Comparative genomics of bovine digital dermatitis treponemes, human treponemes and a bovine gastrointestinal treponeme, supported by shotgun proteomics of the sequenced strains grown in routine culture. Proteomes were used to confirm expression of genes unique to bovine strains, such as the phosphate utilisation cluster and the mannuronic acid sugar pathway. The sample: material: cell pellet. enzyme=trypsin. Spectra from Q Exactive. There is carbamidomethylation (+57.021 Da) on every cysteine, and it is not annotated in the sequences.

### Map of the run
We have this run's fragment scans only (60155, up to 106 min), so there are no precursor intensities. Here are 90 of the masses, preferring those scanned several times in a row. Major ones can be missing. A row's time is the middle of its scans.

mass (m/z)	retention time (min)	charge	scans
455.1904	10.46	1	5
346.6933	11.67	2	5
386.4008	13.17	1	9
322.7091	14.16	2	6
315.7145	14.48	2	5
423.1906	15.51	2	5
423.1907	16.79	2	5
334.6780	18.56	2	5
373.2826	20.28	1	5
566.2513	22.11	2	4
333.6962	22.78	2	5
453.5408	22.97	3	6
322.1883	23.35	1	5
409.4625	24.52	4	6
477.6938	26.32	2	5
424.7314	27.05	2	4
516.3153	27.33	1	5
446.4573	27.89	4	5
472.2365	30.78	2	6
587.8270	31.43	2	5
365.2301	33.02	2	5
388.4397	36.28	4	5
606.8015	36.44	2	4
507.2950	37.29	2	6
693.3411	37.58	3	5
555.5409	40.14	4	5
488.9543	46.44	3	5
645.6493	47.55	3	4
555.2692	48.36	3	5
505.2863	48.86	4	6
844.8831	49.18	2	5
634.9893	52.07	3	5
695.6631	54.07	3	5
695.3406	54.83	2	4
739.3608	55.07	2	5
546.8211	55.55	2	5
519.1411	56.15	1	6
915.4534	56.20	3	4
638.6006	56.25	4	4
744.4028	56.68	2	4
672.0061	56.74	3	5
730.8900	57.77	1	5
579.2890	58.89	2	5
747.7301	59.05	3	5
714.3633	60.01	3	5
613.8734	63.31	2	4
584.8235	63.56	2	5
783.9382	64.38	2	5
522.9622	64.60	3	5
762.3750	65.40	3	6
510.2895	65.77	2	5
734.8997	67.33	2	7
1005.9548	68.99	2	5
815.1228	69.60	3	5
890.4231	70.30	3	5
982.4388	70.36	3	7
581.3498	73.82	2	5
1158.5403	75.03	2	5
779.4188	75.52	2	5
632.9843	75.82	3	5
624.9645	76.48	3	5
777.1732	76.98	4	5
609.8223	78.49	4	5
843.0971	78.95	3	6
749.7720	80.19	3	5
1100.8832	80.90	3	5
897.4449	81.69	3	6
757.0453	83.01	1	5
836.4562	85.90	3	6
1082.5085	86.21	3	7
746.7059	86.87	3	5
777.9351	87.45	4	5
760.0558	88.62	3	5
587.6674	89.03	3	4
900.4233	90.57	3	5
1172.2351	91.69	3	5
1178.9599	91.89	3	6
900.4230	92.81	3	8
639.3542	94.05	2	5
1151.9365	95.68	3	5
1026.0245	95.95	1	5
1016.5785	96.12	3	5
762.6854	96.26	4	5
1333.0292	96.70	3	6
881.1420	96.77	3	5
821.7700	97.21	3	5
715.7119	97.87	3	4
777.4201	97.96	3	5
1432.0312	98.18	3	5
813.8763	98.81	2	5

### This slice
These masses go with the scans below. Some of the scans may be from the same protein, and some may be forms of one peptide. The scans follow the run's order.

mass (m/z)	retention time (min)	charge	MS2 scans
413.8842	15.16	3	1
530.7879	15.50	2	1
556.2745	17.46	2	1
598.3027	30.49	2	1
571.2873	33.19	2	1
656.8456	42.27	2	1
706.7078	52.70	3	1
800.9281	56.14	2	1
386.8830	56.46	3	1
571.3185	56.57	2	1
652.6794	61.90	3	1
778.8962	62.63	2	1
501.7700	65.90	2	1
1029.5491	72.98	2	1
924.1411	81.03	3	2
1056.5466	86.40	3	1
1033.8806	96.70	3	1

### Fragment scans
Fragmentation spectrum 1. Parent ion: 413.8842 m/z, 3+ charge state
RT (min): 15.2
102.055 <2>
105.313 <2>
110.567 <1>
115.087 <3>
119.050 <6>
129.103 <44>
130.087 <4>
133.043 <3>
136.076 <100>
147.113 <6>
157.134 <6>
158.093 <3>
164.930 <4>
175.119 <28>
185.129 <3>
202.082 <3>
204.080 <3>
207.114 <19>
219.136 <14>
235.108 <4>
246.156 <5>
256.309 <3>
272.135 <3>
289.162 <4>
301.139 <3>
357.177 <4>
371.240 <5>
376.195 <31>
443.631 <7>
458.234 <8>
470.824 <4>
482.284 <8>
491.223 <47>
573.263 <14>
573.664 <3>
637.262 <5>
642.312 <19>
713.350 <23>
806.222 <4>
Peak labels: 175.119 (y1); 289.162 (y2); 376.195 (y3); 491.223 (y4); 129.103 (b2^2); 158.093 (y1-17); 272.135 (y2-17); 637.262 (y5-17); 202.082 (internal-SN); 136.076 (immonium Y)
First choice: KKIDTYDSNR (confident)

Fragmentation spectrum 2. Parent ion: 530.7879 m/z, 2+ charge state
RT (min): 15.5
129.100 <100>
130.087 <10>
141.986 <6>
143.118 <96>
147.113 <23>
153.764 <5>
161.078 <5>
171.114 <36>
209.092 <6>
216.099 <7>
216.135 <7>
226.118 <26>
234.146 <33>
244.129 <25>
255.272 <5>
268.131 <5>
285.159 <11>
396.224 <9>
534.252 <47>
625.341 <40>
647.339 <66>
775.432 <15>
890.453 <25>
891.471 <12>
Peak labels: 147.113 (y1); 234.146 (y2); 534.252 (y5); 647.339 (y6); 775.432 (y7); 890.453 (y8); 171.114 (b2); 130.087 (y1-17); 216.135 (y2-18); 268.131 (b3-18); 396.224 (b4-18); 143.118 (a2); 244.129 (internal-DK); 285.159 (internal-LGN)
First choice: AVDKLGNESK (confident)

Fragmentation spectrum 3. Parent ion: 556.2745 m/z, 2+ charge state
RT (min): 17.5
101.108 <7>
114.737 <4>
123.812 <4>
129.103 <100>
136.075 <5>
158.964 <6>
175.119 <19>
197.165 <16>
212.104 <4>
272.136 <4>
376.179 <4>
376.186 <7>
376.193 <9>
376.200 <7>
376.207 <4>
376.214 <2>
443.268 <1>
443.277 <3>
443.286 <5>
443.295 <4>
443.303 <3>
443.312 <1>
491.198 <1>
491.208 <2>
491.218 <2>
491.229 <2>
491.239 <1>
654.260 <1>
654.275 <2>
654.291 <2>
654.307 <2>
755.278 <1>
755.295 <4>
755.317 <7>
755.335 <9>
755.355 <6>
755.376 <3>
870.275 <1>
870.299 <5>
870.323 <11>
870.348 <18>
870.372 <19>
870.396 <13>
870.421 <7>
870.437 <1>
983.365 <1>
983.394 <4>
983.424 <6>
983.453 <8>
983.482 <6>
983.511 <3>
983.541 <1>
Against scan 1, the neutral mass is about 128.10 Da lighter. The peaks in common include that scan's y1, y3 and y4.
Peak labels: 175.119 (y1); 376.193 (y3); 491.218 (y4); 654.291 (y5); 755.335 (y6); 870.348 (y7); 983.453 (y8); 272.136 (y2-17); 101.108 (a1); 136.075 (immonium Y)
First choice: KIDTYDSNR (confident)

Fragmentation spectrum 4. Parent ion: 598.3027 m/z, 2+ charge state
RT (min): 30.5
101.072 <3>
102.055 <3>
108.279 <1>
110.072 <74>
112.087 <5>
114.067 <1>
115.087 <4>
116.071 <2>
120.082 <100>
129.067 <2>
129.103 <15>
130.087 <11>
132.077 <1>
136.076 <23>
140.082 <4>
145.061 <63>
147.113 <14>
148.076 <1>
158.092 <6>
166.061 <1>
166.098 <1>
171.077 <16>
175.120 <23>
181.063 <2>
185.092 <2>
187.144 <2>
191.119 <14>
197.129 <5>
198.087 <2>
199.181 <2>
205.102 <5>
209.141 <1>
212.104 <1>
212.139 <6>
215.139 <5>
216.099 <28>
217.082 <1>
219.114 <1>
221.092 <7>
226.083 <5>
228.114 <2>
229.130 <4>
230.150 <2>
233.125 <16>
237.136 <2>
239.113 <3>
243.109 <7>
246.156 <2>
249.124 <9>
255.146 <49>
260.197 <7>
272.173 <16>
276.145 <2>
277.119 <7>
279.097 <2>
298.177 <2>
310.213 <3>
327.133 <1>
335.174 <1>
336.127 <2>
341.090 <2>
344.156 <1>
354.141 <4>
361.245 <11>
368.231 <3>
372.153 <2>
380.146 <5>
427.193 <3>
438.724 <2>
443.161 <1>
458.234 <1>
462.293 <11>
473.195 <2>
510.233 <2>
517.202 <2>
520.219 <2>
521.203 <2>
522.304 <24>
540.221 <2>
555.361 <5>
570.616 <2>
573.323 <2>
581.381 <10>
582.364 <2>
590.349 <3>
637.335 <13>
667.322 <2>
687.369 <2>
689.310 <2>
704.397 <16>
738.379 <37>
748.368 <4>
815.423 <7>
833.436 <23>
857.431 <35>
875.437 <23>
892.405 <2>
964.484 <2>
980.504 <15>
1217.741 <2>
Peak labels: 147.113 (y1); 260.197 (y2); 361.245 (y3); 462.293 (y4); 590.349 (y5); 704.397 (y6); 833.436 (y7); 980.504 (y8); 145.061 (b2); 216.099 (b3); 129.103 (y1-18); 130.087 (y1-17); 573.323 (y5-17); 687.369 (y6-17); 815.423 (y7-18); 198.087 (b3-18); 344.156 (internal-NQT); 354.141 (internal-ENQ-18); 372.153 (internal-ENQ); 101.072 (immonium Q); 102.055 (immonium E); 120.082 (immonium F)
First choice: SGAFENQTTLK (confident)

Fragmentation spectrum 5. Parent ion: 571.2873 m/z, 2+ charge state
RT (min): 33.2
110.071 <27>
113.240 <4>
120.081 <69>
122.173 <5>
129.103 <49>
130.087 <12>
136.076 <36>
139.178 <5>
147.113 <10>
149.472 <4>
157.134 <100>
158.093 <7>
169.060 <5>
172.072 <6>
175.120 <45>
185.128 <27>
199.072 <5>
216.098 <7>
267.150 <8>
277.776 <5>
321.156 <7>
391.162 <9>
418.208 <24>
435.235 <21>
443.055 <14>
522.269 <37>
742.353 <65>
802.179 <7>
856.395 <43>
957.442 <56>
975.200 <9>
Peak labels: 175.120 (y1); 435.235 (y3); 522.269 (y4); 742.353 (y6); 856.395 (y7); 957.442 (y8); 185.128 (b2); 158.093 (y1-17); 321.156 (y2-17); 418.208 (y3-17); 157.134 (a2); 172.072 (internal-NG); 216.098 (internal-TN); 136.076 (immonium Y)
First choice: AITNGYSPYR (confident)

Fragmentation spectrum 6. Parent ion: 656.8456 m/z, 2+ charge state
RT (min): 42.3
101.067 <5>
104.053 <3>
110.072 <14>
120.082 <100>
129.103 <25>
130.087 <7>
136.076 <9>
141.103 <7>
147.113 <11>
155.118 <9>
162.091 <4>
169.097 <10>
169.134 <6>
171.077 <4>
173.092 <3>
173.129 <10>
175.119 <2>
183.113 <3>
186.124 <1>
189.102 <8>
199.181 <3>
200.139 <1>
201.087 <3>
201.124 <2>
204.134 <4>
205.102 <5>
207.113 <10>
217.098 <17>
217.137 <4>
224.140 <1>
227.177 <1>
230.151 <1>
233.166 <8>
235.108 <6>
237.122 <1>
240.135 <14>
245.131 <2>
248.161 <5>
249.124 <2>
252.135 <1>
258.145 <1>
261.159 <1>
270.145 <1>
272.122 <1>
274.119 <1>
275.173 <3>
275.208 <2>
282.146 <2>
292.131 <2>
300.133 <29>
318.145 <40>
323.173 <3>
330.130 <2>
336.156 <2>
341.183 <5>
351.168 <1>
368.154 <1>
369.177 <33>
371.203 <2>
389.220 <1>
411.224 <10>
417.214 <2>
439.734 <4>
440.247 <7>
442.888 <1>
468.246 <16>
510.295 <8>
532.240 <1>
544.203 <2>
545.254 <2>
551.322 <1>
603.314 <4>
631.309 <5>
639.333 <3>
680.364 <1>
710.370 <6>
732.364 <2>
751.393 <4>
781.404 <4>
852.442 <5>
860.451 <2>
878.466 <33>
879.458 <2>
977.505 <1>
Peak labels: 147.113 (y1); 248.161 (y2); 411.224 (y3); 510.295 (y4); 639.333 (y5); 710.370 (y6); 781.404 (y7); 878.466 (y8); 439.734 (y8^2); 235.108 (b2); 336.156 (b3); 603.314 (b6); 129.103 (y1-18); 130.087 (y1-17); 230.151 (y2-18); 860.451 (y8-18); 217.098 (b2-18); 318.145 (b3-18); 417.214 (b4-18); 207.113 (a2); 141.103 (internal-PA-28); 169.097 (internal-PA); 173.092 (internal-AE-28); 173.129 (internal-TV-28); 183.113 (internal-TV-18); 201.087 (internal-AE); 201.124 (internal-TV); 240.135 (internal-PAA); 272.122 (internal-AAE); 369.177 (internal-PAAE); 468.246 (internal-PAAEV); 631.309 (internal-PAAEVY); 120.082 (immonium F); 136.076 (immonium Y)
First choice: FSTVPAAEVYTK (confident)

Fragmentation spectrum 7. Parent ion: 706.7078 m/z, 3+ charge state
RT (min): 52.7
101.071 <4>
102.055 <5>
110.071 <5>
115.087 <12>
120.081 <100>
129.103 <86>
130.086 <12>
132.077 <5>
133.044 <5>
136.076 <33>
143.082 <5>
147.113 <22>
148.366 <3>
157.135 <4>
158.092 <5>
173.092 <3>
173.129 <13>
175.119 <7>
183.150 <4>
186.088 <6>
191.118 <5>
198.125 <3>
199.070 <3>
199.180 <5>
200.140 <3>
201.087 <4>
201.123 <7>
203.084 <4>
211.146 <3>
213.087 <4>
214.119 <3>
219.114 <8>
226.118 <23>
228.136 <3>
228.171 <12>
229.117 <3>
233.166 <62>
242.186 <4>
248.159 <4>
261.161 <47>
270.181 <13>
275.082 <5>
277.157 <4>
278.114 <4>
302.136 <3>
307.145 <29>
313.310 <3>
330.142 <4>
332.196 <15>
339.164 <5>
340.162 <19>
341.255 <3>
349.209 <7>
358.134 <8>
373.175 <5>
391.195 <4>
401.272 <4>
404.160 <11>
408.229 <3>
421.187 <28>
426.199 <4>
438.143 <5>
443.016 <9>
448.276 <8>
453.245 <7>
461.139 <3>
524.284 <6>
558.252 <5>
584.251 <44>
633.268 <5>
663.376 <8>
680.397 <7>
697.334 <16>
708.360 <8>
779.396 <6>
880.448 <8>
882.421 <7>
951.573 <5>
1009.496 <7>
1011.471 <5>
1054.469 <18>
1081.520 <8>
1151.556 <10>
Peak labels: 147.113 (y1); 307.145 (y2); 421.187 (y3); 584.251 (y4); 697.334 (y5); 882.421 (y7); 1054.469 (y9); 228.171 (b2); 341.255 (b3); 951.573 (b9); 129.103 (y1-18); 130.086 (y1-17); 404.160 (y3-17); 211.146 (b2-17); 332.196 (b6-17^2); 340.162 (internal-PQN); 358.134 (internal-GDNA); 373.175 (internal-SIGD); 438.143 (internal-YNC); 453.245 (internal-LPQN); 524.284 (internal-PQNIA); 101.071 (immonium Q); 133.044 (immonium C(cam)); 136.076 (immonium Y)
First choice: VKLPQNIASIGDNALYNCK (confident)
Probable co-eluting peptide: LFAAETAMEVTTK [z=2] - 248.159 (y2); 261.161 (b2); 349.209 (y3); 448.276 (y4); 708.360 (y6); 779.396 (y7); 880.448 (y8); 1151.556 (y11)

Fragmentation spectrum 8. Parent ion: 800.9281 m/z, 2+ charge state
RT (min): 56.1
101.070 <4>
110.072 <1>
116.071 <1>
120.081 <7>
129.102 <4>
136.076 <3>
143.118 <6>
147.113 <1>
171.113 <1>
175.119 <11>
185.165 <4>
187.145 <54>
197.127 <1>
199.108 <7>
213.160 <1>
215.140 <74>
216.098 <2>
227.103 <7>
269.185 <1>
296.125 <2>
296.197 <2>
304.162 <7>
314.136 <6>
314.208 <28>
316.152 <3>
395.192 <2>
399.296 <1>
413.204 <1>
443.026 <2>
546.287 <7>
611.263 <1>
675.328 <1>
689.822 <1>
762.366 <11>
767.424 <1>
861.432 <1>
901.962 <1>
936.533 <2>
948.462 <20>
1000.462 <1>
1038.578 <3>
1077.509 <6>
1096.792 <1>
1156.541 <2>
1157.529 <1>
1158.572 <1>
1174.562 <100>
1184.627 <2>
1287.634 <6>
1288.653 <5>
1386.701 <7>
Peak labels: 175.119 (y1); 304.162 (y2); 546.287 (y4); 675.328 (y5); 762.366 (y6); 861.432 (y7); 948.462 (y8); 1077.509 (y9); 1174.562 (y10); 1287.634 (y11); 1386.701 (y12); 215.140 (b2); 314.208 (b3); 1156.541 (y10-18); 1157.529 (y10-17); 197.127 (b2-18); 296.197 (b3-18); 187.145 (a2); 185.165 (internal-IV-28); 199.108 (internal-PE-28); 213.160 (internal-IV); 227.103 (internal-PE); 296.125 (internal-PES-18); 314.136 (internal-PES); 316.152 (internal-ESV); 413.204 (internal-PESV)
First choice: TIVLPESVSEIEER (confident)

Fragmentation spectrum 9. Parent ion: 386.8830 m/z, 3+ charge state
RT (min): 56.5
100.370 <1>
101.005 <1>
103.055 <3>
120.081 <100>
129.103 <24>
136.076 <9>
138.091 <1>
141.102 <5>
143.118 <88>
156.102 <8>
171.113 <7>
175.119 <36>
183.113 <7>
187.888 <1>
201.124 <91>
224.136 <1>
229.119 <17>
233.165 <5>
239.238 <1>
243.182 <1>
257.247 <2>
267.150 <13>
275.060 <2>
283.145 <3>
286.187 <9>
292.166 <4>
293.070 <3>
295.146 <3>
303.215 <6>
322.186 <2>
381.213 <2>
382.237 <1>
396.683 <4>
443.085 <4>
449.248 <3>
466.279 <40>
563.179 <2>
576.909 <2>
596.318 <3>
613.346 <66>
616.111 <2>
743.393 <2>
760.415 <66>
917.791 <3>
Peak labels: 175.119 (y1); 303.215 (y2); 466.279 (y3); 613.346 (y4); 760.415 (y5); 171.113 (b2); 286.187 (y2-17); 449.248 (y3-17); 596.318 (y4-17); 743.393 (y5-17); 143.118 (a2); 201.124 (internal-LD-28); 229.119 (internal-LD); 267.150 (internal-FF-28); 292.166 (internal-YK); 295.146 (internal-FF); 120.081 (immonium F); 136.076 (immonium Y)
First choice: GLDLFFYKR (confident)

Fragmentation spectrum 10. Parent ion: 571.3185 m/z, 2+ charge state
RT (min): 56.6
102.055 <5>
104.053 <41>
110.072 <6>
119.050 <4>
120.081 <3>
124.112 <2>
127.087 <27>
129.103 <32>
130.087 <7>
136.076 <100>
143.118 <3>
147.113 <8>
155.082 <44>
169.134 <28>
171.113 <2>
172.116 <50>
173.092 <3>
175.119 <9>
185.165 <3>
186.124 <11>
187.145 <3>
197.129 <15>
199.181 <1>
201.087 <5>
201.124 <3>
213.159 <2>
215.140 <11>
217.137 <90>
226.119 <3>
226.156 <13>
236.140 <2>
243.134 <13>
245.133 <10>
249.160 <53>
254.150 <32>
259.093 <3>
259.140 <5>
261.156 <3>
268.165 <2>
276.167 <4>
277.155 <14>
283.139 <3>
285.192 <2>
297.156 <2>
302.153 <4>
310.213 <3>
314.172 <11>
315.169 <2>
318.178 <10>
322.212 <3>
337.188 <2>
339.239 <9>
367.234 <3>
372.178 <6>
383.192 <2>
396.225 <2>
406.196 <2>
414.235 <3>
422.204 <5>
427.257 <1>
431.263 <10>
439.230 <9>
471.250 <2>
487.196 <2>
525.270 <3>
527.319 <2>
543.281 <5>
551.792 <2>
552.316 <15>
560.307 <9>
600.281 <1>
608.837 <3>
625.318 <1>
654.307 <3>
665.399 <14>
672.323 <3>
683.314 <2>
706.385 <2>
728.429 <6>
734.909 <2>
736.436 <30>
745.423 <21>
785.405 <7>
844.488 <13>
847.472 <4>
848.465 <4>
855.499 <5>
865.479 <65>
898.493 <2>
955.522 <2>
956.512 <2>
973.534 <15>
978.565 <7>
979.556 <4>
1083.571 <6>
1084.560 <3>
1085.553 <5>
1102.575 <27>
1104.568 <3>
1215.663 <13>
Peak labels: 175.119 (y1); 276.167 (y2); 439.230 (y3); 552.316 (y4); 665.399 (y5); 736.436 (y6); 865.479 (y7); 978.565 (y8); 277.155 (b2); 406.196 (b3); 422.204 (y3-17); 847.472 (y7-18); 848.465 (b7-18); 249.160 (a2); 314.172 (internal-LEA); 427.257 (internal-LEAL); 102.055 (immonium E); 136.076 (immonium Y)
First choice: YLEALLYTR (confident)
Probable co-eluting peptide: MLGPVIEEVGKEIGNK [z=3] - 147.113 (y1); 245.133 (b2); 261.156 (y2); 302.153 (b3); 318.178 (y3); 431.263 (y4); 560.307 (y5); 745.423 (y7); 844.488 (y8); 973.534 (y9); 1102.575 (y10); 1215.663 (y11)

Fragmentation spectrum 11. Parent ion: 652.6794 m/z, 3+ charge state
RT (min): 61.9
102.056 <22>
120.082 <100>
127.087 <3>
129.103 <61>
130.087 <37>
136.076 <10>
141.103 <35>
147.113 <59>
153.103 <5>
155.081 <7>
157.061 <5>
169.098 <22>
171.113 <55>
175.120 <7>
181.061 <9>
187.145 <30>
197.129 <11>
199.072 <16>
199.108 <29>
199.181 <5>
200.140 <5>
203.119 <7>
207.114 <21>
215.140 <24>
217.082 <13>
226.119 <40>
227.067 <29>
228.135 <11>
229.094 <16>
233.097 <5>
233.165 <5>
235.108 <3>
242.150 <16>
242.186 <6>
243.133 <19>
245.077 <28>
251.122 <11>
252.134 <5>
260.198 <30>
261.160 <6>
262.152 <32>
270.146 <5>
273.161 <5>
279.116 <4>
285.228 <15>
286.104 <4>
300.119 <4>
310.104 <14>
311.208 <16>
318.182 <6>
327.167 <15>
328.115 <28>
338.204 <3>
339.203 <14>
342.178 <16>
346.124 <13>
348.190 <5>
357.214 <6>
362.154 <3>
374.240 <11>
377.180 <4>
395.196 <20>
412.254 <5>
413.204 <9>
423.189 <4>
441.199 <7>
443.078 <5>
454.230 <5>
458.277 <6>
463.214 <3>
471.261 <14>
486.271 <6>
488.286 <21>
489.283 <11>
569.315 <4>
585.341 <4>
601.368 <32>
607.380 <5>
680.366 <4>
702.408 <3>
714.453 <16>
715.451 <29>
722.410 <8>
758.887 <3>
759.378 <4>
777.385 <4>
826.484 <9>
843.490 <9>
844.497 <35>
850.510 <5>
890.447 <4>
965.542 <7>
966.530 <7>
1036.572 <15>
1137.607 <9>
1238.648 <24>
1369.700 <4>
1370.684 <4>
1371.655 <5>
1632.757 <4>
Peak labels: 147.113 (y1); 260.198 (y2); 187.145 (y3^2); 607.380 (y5); 722.410 (y6); 850.510 (y7); 965.542 (y8); 1036.572 (y9); 1137.607 (y10); 569.315 (y10^2); 1238.648 (y11); 1369.700 (y12); 758.887 (y13^2); 199.108 (b2); 270.146 (b3); 327.167 (b4); 129.103 (y1-18); 130.087 (y1-17); 242.186 (y2-18); 252.134 (b3-18); 171.113 (a2); 242.150 (a3); 226.119 (internal-PAG); 318.182 (internal-GIF); 339.203 (internal-PAGI); 348.190 (internal-SFL); 486.271 (internal-PAGIF); 120.082 (immonium F)
First choice: TPAGIFMTTADKDSFLLK (confident)
Probable co-eluting peptide: EDTLEILNNLK [z=2] - 245.077 (b2); 346.124 (b3); 374.240 (y3); 488.286 (y4); 601.368 (y5); 714.453 (y6)

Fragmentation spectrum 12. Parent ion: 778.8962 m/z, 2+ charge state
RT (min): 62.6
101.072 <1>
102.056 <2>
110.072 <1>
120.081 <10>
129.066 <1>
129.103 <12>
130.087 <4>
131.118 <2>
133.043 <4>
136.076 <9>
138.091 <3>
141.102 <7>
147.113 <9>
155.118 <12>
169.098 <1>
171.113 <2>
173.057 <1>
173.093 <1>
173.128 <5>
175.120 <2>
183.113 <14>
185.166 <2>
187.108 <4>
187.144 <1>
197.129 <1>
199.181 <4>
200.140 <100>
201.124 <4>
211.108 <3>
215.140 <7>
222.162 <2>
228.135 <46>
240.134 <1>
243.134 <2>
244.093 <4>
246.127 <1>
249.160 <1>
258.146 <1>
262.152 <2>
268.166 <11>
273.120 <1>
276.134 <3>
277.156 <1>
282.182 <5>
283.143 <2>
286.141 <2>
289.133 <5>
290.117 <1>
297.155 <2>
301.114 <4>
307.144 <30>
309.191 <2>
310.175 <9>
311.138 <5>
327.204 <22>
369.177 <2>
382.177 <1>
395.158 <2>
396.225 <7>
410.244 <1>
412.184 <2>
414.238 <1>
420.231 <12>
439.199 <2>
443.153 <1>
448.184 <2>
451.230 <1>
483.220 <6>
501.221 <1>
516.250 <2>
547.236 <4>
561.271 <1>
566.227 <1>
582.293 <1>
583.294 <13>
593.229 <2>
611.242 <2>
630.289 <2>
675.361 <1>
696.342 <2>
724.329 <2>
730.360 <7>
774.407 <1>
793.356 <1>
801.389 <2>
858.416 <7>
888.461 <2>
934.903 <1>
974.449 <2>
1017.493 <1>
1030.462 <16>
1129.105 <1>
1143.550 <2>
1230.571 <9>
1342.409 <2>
Peak labels: 147.113 (y1); 307.144 (y2); 420.231 (y3); 583.294 (y4); 730.360 (y5); 801.389 (y6); 858.416 (y7); 1030.462 (y9); 1143.550 (y10); 1230.571 (y11); 228.135 (b2); 327.204 (b3); 414.238 (b4); 129.103 (y1-18); 130.087 (y1-17); 289.133 (y2-18); 290.117 (y2-17); 211.108 (b2-17); 309.191 (b3-18); 310.175 (b3-17); 396.225 (b4-18); 200.140 (a2); 101.072 (internal-GA-28); 129.066 (internal-GA); 169.098 (internal-VS-18); 171.113 (internal-IG); 173.057 (internal-GD); 173.128 (internal-SI-28); 183.113 (internal-SI-18); 187.108 (internal-VS); 201.124 (internal-SI); 240.134 (internal-SIG-18); 244.093 (internal-DGA); 249.160 (internal-YL-28); 258.146 (internal-SIG); 276.134 (internal-GAF); 277.156 (internal-YL); 283.143 (internal-FY-28); 286.141 (internal-IGD); 301.114 (internal-GDGA); 311.138 (internal-FY); 382.177 (internal-AFY); 439.199 (internal-GAFY); 120.081 (immonium F); 133.043 (immonium C(cam)); 136.076 (immonium Y)
First choice: NLVSIGDGAFYLCK (confident)

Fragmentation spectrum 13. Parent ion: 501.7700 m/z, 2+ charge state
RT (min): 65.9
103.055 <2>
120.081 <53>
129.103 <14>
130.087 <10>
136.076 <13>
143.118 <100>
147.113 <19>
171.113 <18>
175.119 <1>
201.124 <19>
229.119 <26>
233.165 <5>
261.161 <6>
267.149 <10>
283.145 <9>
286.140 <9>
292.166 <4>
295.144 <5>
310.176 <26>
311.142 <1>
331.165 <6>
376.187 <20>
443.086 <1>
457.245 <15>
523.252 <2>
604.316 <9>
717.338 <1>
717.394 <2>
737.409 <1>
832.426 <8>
Relative to scan 9, this peptide measures about 156.10 Da lighter. The peaks in common include that scan's b2. Shifted by that mass: that scan's y2 to 147.113 (y1 here), y3 to 310.176 (y2 here), y4 to 457.245 (y3 here), y5 to 604.316 (y4 here).
Peak labels: 147.113 (y1); 310.176 (y2); 457.245 (y3); 604.316 (y4); 717.394 (y5); 832.426 (y6); 171.113 (b2); 286.140 (b3); 129.103 (y1-18); 130.087 (y1-17); 292.166 (y2-18); 143.118 (a2); 201.124 (internal-LD-28); 229.119 (internal-LD); 233.165 (internal-LF-28); 261.161 (internal-LF); 267.149 (internal-FF-28); 283.145 (internal-FY-28); 295.144 (internal-FF); 311.142 (internal-FY); 376.187 (internal-DLF); 523.252 (internal-DLFF); 120.081 (immonium F); 136.076 (immonium Y)
First choice: GLDLFFYK (confident)

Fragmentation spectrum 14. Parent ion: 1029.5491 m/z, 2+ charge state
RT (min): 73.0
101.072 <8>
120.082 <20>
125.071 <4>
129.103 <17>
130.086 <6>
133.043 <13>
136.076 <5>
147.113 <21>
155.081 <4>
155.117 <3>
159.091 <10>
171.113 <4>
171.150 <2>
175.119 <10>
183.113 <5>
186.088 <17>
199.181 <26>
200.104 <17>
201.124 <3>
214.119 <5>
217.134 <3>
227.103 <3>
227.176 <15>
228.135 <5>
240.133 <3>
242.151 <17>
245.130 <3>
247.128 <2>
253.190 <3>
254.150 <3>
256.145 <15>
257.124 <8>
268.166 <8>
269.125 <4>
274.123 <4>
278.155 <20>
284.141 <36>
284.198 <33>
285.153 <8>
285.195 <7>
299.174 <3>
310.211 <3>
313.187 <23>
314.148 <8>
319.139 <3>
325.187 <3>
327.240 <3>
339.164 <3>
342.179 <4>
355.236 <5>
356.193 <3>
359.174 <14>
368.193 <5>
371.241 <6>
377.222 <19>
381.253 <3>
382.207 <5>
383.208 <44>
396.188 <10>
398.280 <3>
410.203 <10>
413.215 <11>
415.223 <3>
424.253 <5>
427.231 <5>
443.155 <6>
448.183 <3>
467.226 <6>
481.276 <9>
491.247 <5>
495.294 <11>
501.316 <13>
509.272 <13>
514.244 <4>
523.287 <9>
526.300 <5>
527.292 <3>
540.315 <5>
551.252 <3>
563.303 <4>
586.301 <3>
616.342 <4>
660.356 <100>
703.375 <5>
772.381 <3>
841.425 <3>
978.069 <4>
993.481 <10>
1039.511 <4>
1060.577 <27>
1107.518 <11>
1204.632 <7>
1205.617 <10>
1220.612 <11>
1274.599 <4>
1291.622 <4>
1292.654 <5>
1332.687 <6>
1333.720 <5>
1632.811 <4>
Peak labels: 147.113 (y1); 278.155 (y2); 377.222 (y3); 563.303 (y4); 660.356 (y5); 993.481 (y8); 1107.518 (y9); 1220.612 (y10); 1632.811 (y14); 227.176 (b2); 284.198 (b3); 355.236 (b4); 540.315 (b6); 129.103 (y1-18); 130.086 (y1-17); 772.381 (y6-17); 523.287 (b6-17); 199.181 (a2); 327.240 (a4); 200.104 (internal-GAA); 242.151 (internal-LGA); 257.124 (internal-AAN); 299.174 (internal-VQA); 313.187 (internal-QAL); 314.148 (internal-GAAN); 319.139 (internal-NGF); 342.179 (internal-NVQ); 356.193 (internal-AANV); 383.208 (internal-PWV); 413.215 (internal-ANVQ); 427.231 (internal-QALN); 448.183 (internal-NGFE); 101.072 (immonium Q); 120.082 (immonium F); 159.091 (immonium W)
First choice: ILGAANVQALNGFEPWVMK (confident)

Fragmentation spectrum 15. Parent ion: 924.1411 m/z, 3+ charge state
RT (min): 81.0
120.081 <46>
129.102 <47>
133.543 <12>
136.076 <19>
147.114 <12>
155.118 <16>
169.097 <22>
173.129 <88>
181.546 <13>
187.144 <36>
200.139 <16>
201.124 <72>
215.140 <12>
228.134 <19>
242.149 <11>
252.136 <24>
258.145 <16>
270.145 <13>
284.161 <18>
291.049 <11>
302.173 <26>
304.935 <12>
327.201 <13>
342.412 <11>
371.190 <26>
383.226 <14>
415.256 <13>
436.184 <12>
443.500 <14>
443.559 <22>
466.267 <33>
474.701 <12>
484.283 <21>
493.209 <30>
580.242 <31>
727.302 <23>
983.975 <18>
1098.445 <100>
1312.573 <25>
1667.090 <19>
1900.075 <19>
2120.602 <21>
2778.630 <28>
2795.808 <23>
Peak labels: 147.114 (y1); 436.184 (y3); 493.209 (y4); 580.242 (y5); 727.302 (y6); 1098.445 (y10); 1312.573 (y12); 201.124 (b2); 302.173 (b3); 129.102 (y1-18); 258.145 (y2-18); 284.161 (b3-18); 371.190 (b4-18); 484.283 (b5-18); 173.129 (a2); 169.097 (internal-PA); 187.144 (internal-LT-28); 200.139 (internal-NI-28); 215.140 (internal-LT); 228.134 (internal-NI); 252.136 (internal-PAT-18); 270.145 (internal-PAT); 415.256 (internal-LTSL); 120.081 (immonium F)
First choice: SLTSLIFPATISNITIGENAFSGCEK (fairly confident)

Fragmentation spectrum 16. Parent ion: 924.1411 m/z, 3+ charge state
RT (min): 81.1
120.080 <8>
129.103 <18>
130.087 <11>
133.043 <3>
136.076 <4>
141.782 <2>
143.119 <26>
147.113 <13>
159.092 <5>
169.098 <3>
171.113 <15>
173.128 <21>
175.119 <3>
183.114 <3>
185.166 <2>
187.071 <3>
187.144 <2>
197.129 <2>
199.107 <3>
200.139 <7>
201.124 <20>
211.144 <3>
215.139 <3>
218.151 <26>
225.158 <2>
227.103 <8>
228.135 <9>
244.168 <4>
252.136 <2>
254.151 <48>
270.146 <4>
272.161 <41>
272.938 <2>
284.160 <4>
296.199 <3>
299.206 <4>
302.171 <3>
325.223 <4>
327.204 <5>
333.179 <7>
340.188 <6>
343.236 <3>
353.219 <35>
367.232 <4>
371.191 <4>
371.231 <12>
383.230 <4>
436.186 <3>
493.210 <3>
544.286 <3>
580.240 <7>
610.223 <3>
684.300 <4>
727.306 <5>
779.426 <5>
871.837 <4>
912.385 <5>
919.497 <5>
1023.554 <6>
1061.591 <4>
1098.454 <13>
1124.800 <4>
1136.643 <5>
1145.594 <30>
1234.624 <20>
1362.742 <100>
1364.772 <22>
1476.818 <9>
Same precursor as scan 15 and at about the same time. Recurring here: scan 15's b2, b3, y1, y3, y4, y5, y6 and y10.
Peak labels: 147.113 (y1); 436.186 (y3); 493.210 (y4); 580.240 (y5); 727.306 (y6); 912.385 (y8); 1098.454 (y10); 201.124 (b2); 302.171 (b3); 129.103 (y1-18); 130.087 (y1-17); 183.114 (b2-18); 284.160 (b3-18); 371.191 (b4-18); 173.128 (a2); 120.080 (immonium F); 133.043 (immonium C(cam))
First choice: SLTSLIFPATISNITIGENAFSGCEK (fairly confident)

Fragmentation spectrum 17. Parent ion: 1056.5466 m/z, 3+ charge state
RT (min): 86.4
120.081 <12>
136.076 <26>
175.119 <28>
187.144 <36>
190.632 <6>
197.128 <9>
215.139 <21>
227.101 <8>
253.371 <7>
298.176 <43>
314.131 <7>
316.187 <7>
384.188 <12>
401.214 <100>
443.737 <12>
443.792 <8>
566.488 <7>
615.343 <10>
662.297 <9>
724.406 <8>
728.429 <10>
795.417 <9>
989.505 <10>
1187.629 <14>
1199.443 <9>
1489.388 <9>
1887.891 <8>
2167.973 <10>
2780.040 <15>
Peak labels: 175.119 (y1); 401.214 (y3); 615.343 (y5); 728.429 (y6); 1187.629 (y11); 215.139 (b2); 316.187 (b3); 384.188 (y3-17); 197.128 (b2-18); 298.176 (b3-18); 187.144 (a2); 227.101 (internal-PE); 120.081 (immonium F); 136.076 (immonium Y)
First choice: TITIPESITDIGNYVFTDSGVTDITIPER (fairly confident)

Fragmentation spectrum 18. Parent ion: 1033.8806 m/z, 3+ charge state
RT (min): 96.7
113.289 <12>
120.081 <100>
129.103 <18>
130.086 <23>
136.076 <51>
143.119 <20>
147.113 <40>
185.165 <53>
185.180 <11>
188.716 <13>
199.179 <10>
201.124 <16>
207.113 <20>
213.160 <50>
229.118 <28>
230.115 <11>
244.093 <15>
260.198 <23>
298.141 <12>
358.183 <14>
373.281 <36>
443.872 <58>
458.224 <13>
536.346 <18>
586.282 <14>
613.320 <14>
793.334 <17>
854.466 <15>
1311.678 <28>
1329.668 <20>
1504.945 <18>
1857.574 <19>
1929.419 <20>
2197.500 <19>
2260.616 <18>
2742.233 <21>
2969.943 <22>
Peak labels: 147.113 (y1); 260.198 (y2); 373.281 (y3); 536.346 (y4); 213.160 (b2); 613.320 (b6); 854.466 (b8); 1311.678 (b12); 129.103 (y1-18); 130.086 (y1-17); 185.165 (a2); 201.124 (internal-LS); 229.118 (internal-LD); 230.115 (internal-QT); 244.093 (internal-DQ); 458.224 (internal-DLQT); 120.081 (immonium F); 136.076 (immonium Y)
First choice: VLGLDDLQTQLDLLSFGTYDDQLYLLK (fairly confident)

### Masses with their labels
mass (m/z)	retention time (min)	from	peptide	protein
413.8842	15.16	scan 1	KKIDTYDSNR	Leucine-rich repeat protein (A0AAE6IUH5)
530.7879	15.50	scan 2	AVDKLGNESK	Leucine-rich repeat protein (A0AAE6IUH5)
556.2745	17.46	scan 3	KIDTYDSNR	Leucine-rich repeat protein (A0AAE6IUH5)
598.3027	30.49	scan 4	SGAFENQTTLK	Leucine-rich repeat protein (A0AAE6IUH5)
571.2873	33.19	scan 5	AITNGYSPYR	Leucine-rich repeat protein (A0AAE6IUH5)
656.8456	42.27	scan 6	FSTVPAAEVYTK	Leucine-rich repeat protein (A0AAE6IUH5)
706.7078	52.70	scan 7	VKLPQNIASIGDNALYNCK	Leucine-rich repeat protein (A0AAE6IUH5)
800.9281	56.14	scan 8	TIVLPESVSEIEER	Leucine-rich repeat protein (A0AAE6IUH5)
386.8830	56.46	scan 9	GLDLFFYKR	TraB/GumN family protein (A0A0B7GUG8)
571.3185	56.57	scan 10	YLEALLYTR	TraB/GumN family protein (A0A0B7GUG8)
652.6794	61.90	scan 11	TPAGIFMTTADKDSFLLK	Leucine-rich repeat protein (A0AAE6IUH5)
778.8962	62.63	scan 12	NLVSIGDGAFYLCK	Leucine-rich repeat protein (A0AAE6IUH5)
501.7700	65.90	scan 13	GLDLFFYK	TraB/GumN family protein (A0A0B7GUG8)
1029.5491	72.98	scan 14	ILGAANVQALNGFEPWVMK	TraB/GumN family protein (A0A0B7GUG8)
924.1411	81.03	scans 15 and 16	SLTSLIFPATISNITIGENAFSGCEK	Leucine-rich repeat protein (A0AAE6IUH5)
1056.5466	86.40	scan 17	TITIPESITDIGNYVFTDSGVTDITIPER	Leucine-rich repeat protein (A0AAE6IUH5)
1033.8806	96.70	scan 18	VLGLDDLQTQLDLLSFGTYDDQLYLLK	TraB/GumN family protein (A0A0B7GUG8)

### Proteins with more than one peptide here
- Scans 1, 2, 3, 4, 5, 6, 7, 8, 11, 12, 15, 16 and 17: 12 peptides of Leucine-rich repeat protein (FUT82_11565, A0AAE6IUH5, Treponema phagedenis). These scans cover residues 103-120, 263-274, 432-441, 464-473, 781-805, 844-857, 861-889, 907-951 and 1135-1144 of its 1146 residues.
- Scans 9, 10, 13, 14 and 18: 5 peptides of TraB/GumN family protein (FUT82_10510, A0A0B7GUG8, Treponema phagedenis). These scans cover residues 126-144, 162-170, 176-202 and 256-264 of its 311 residues.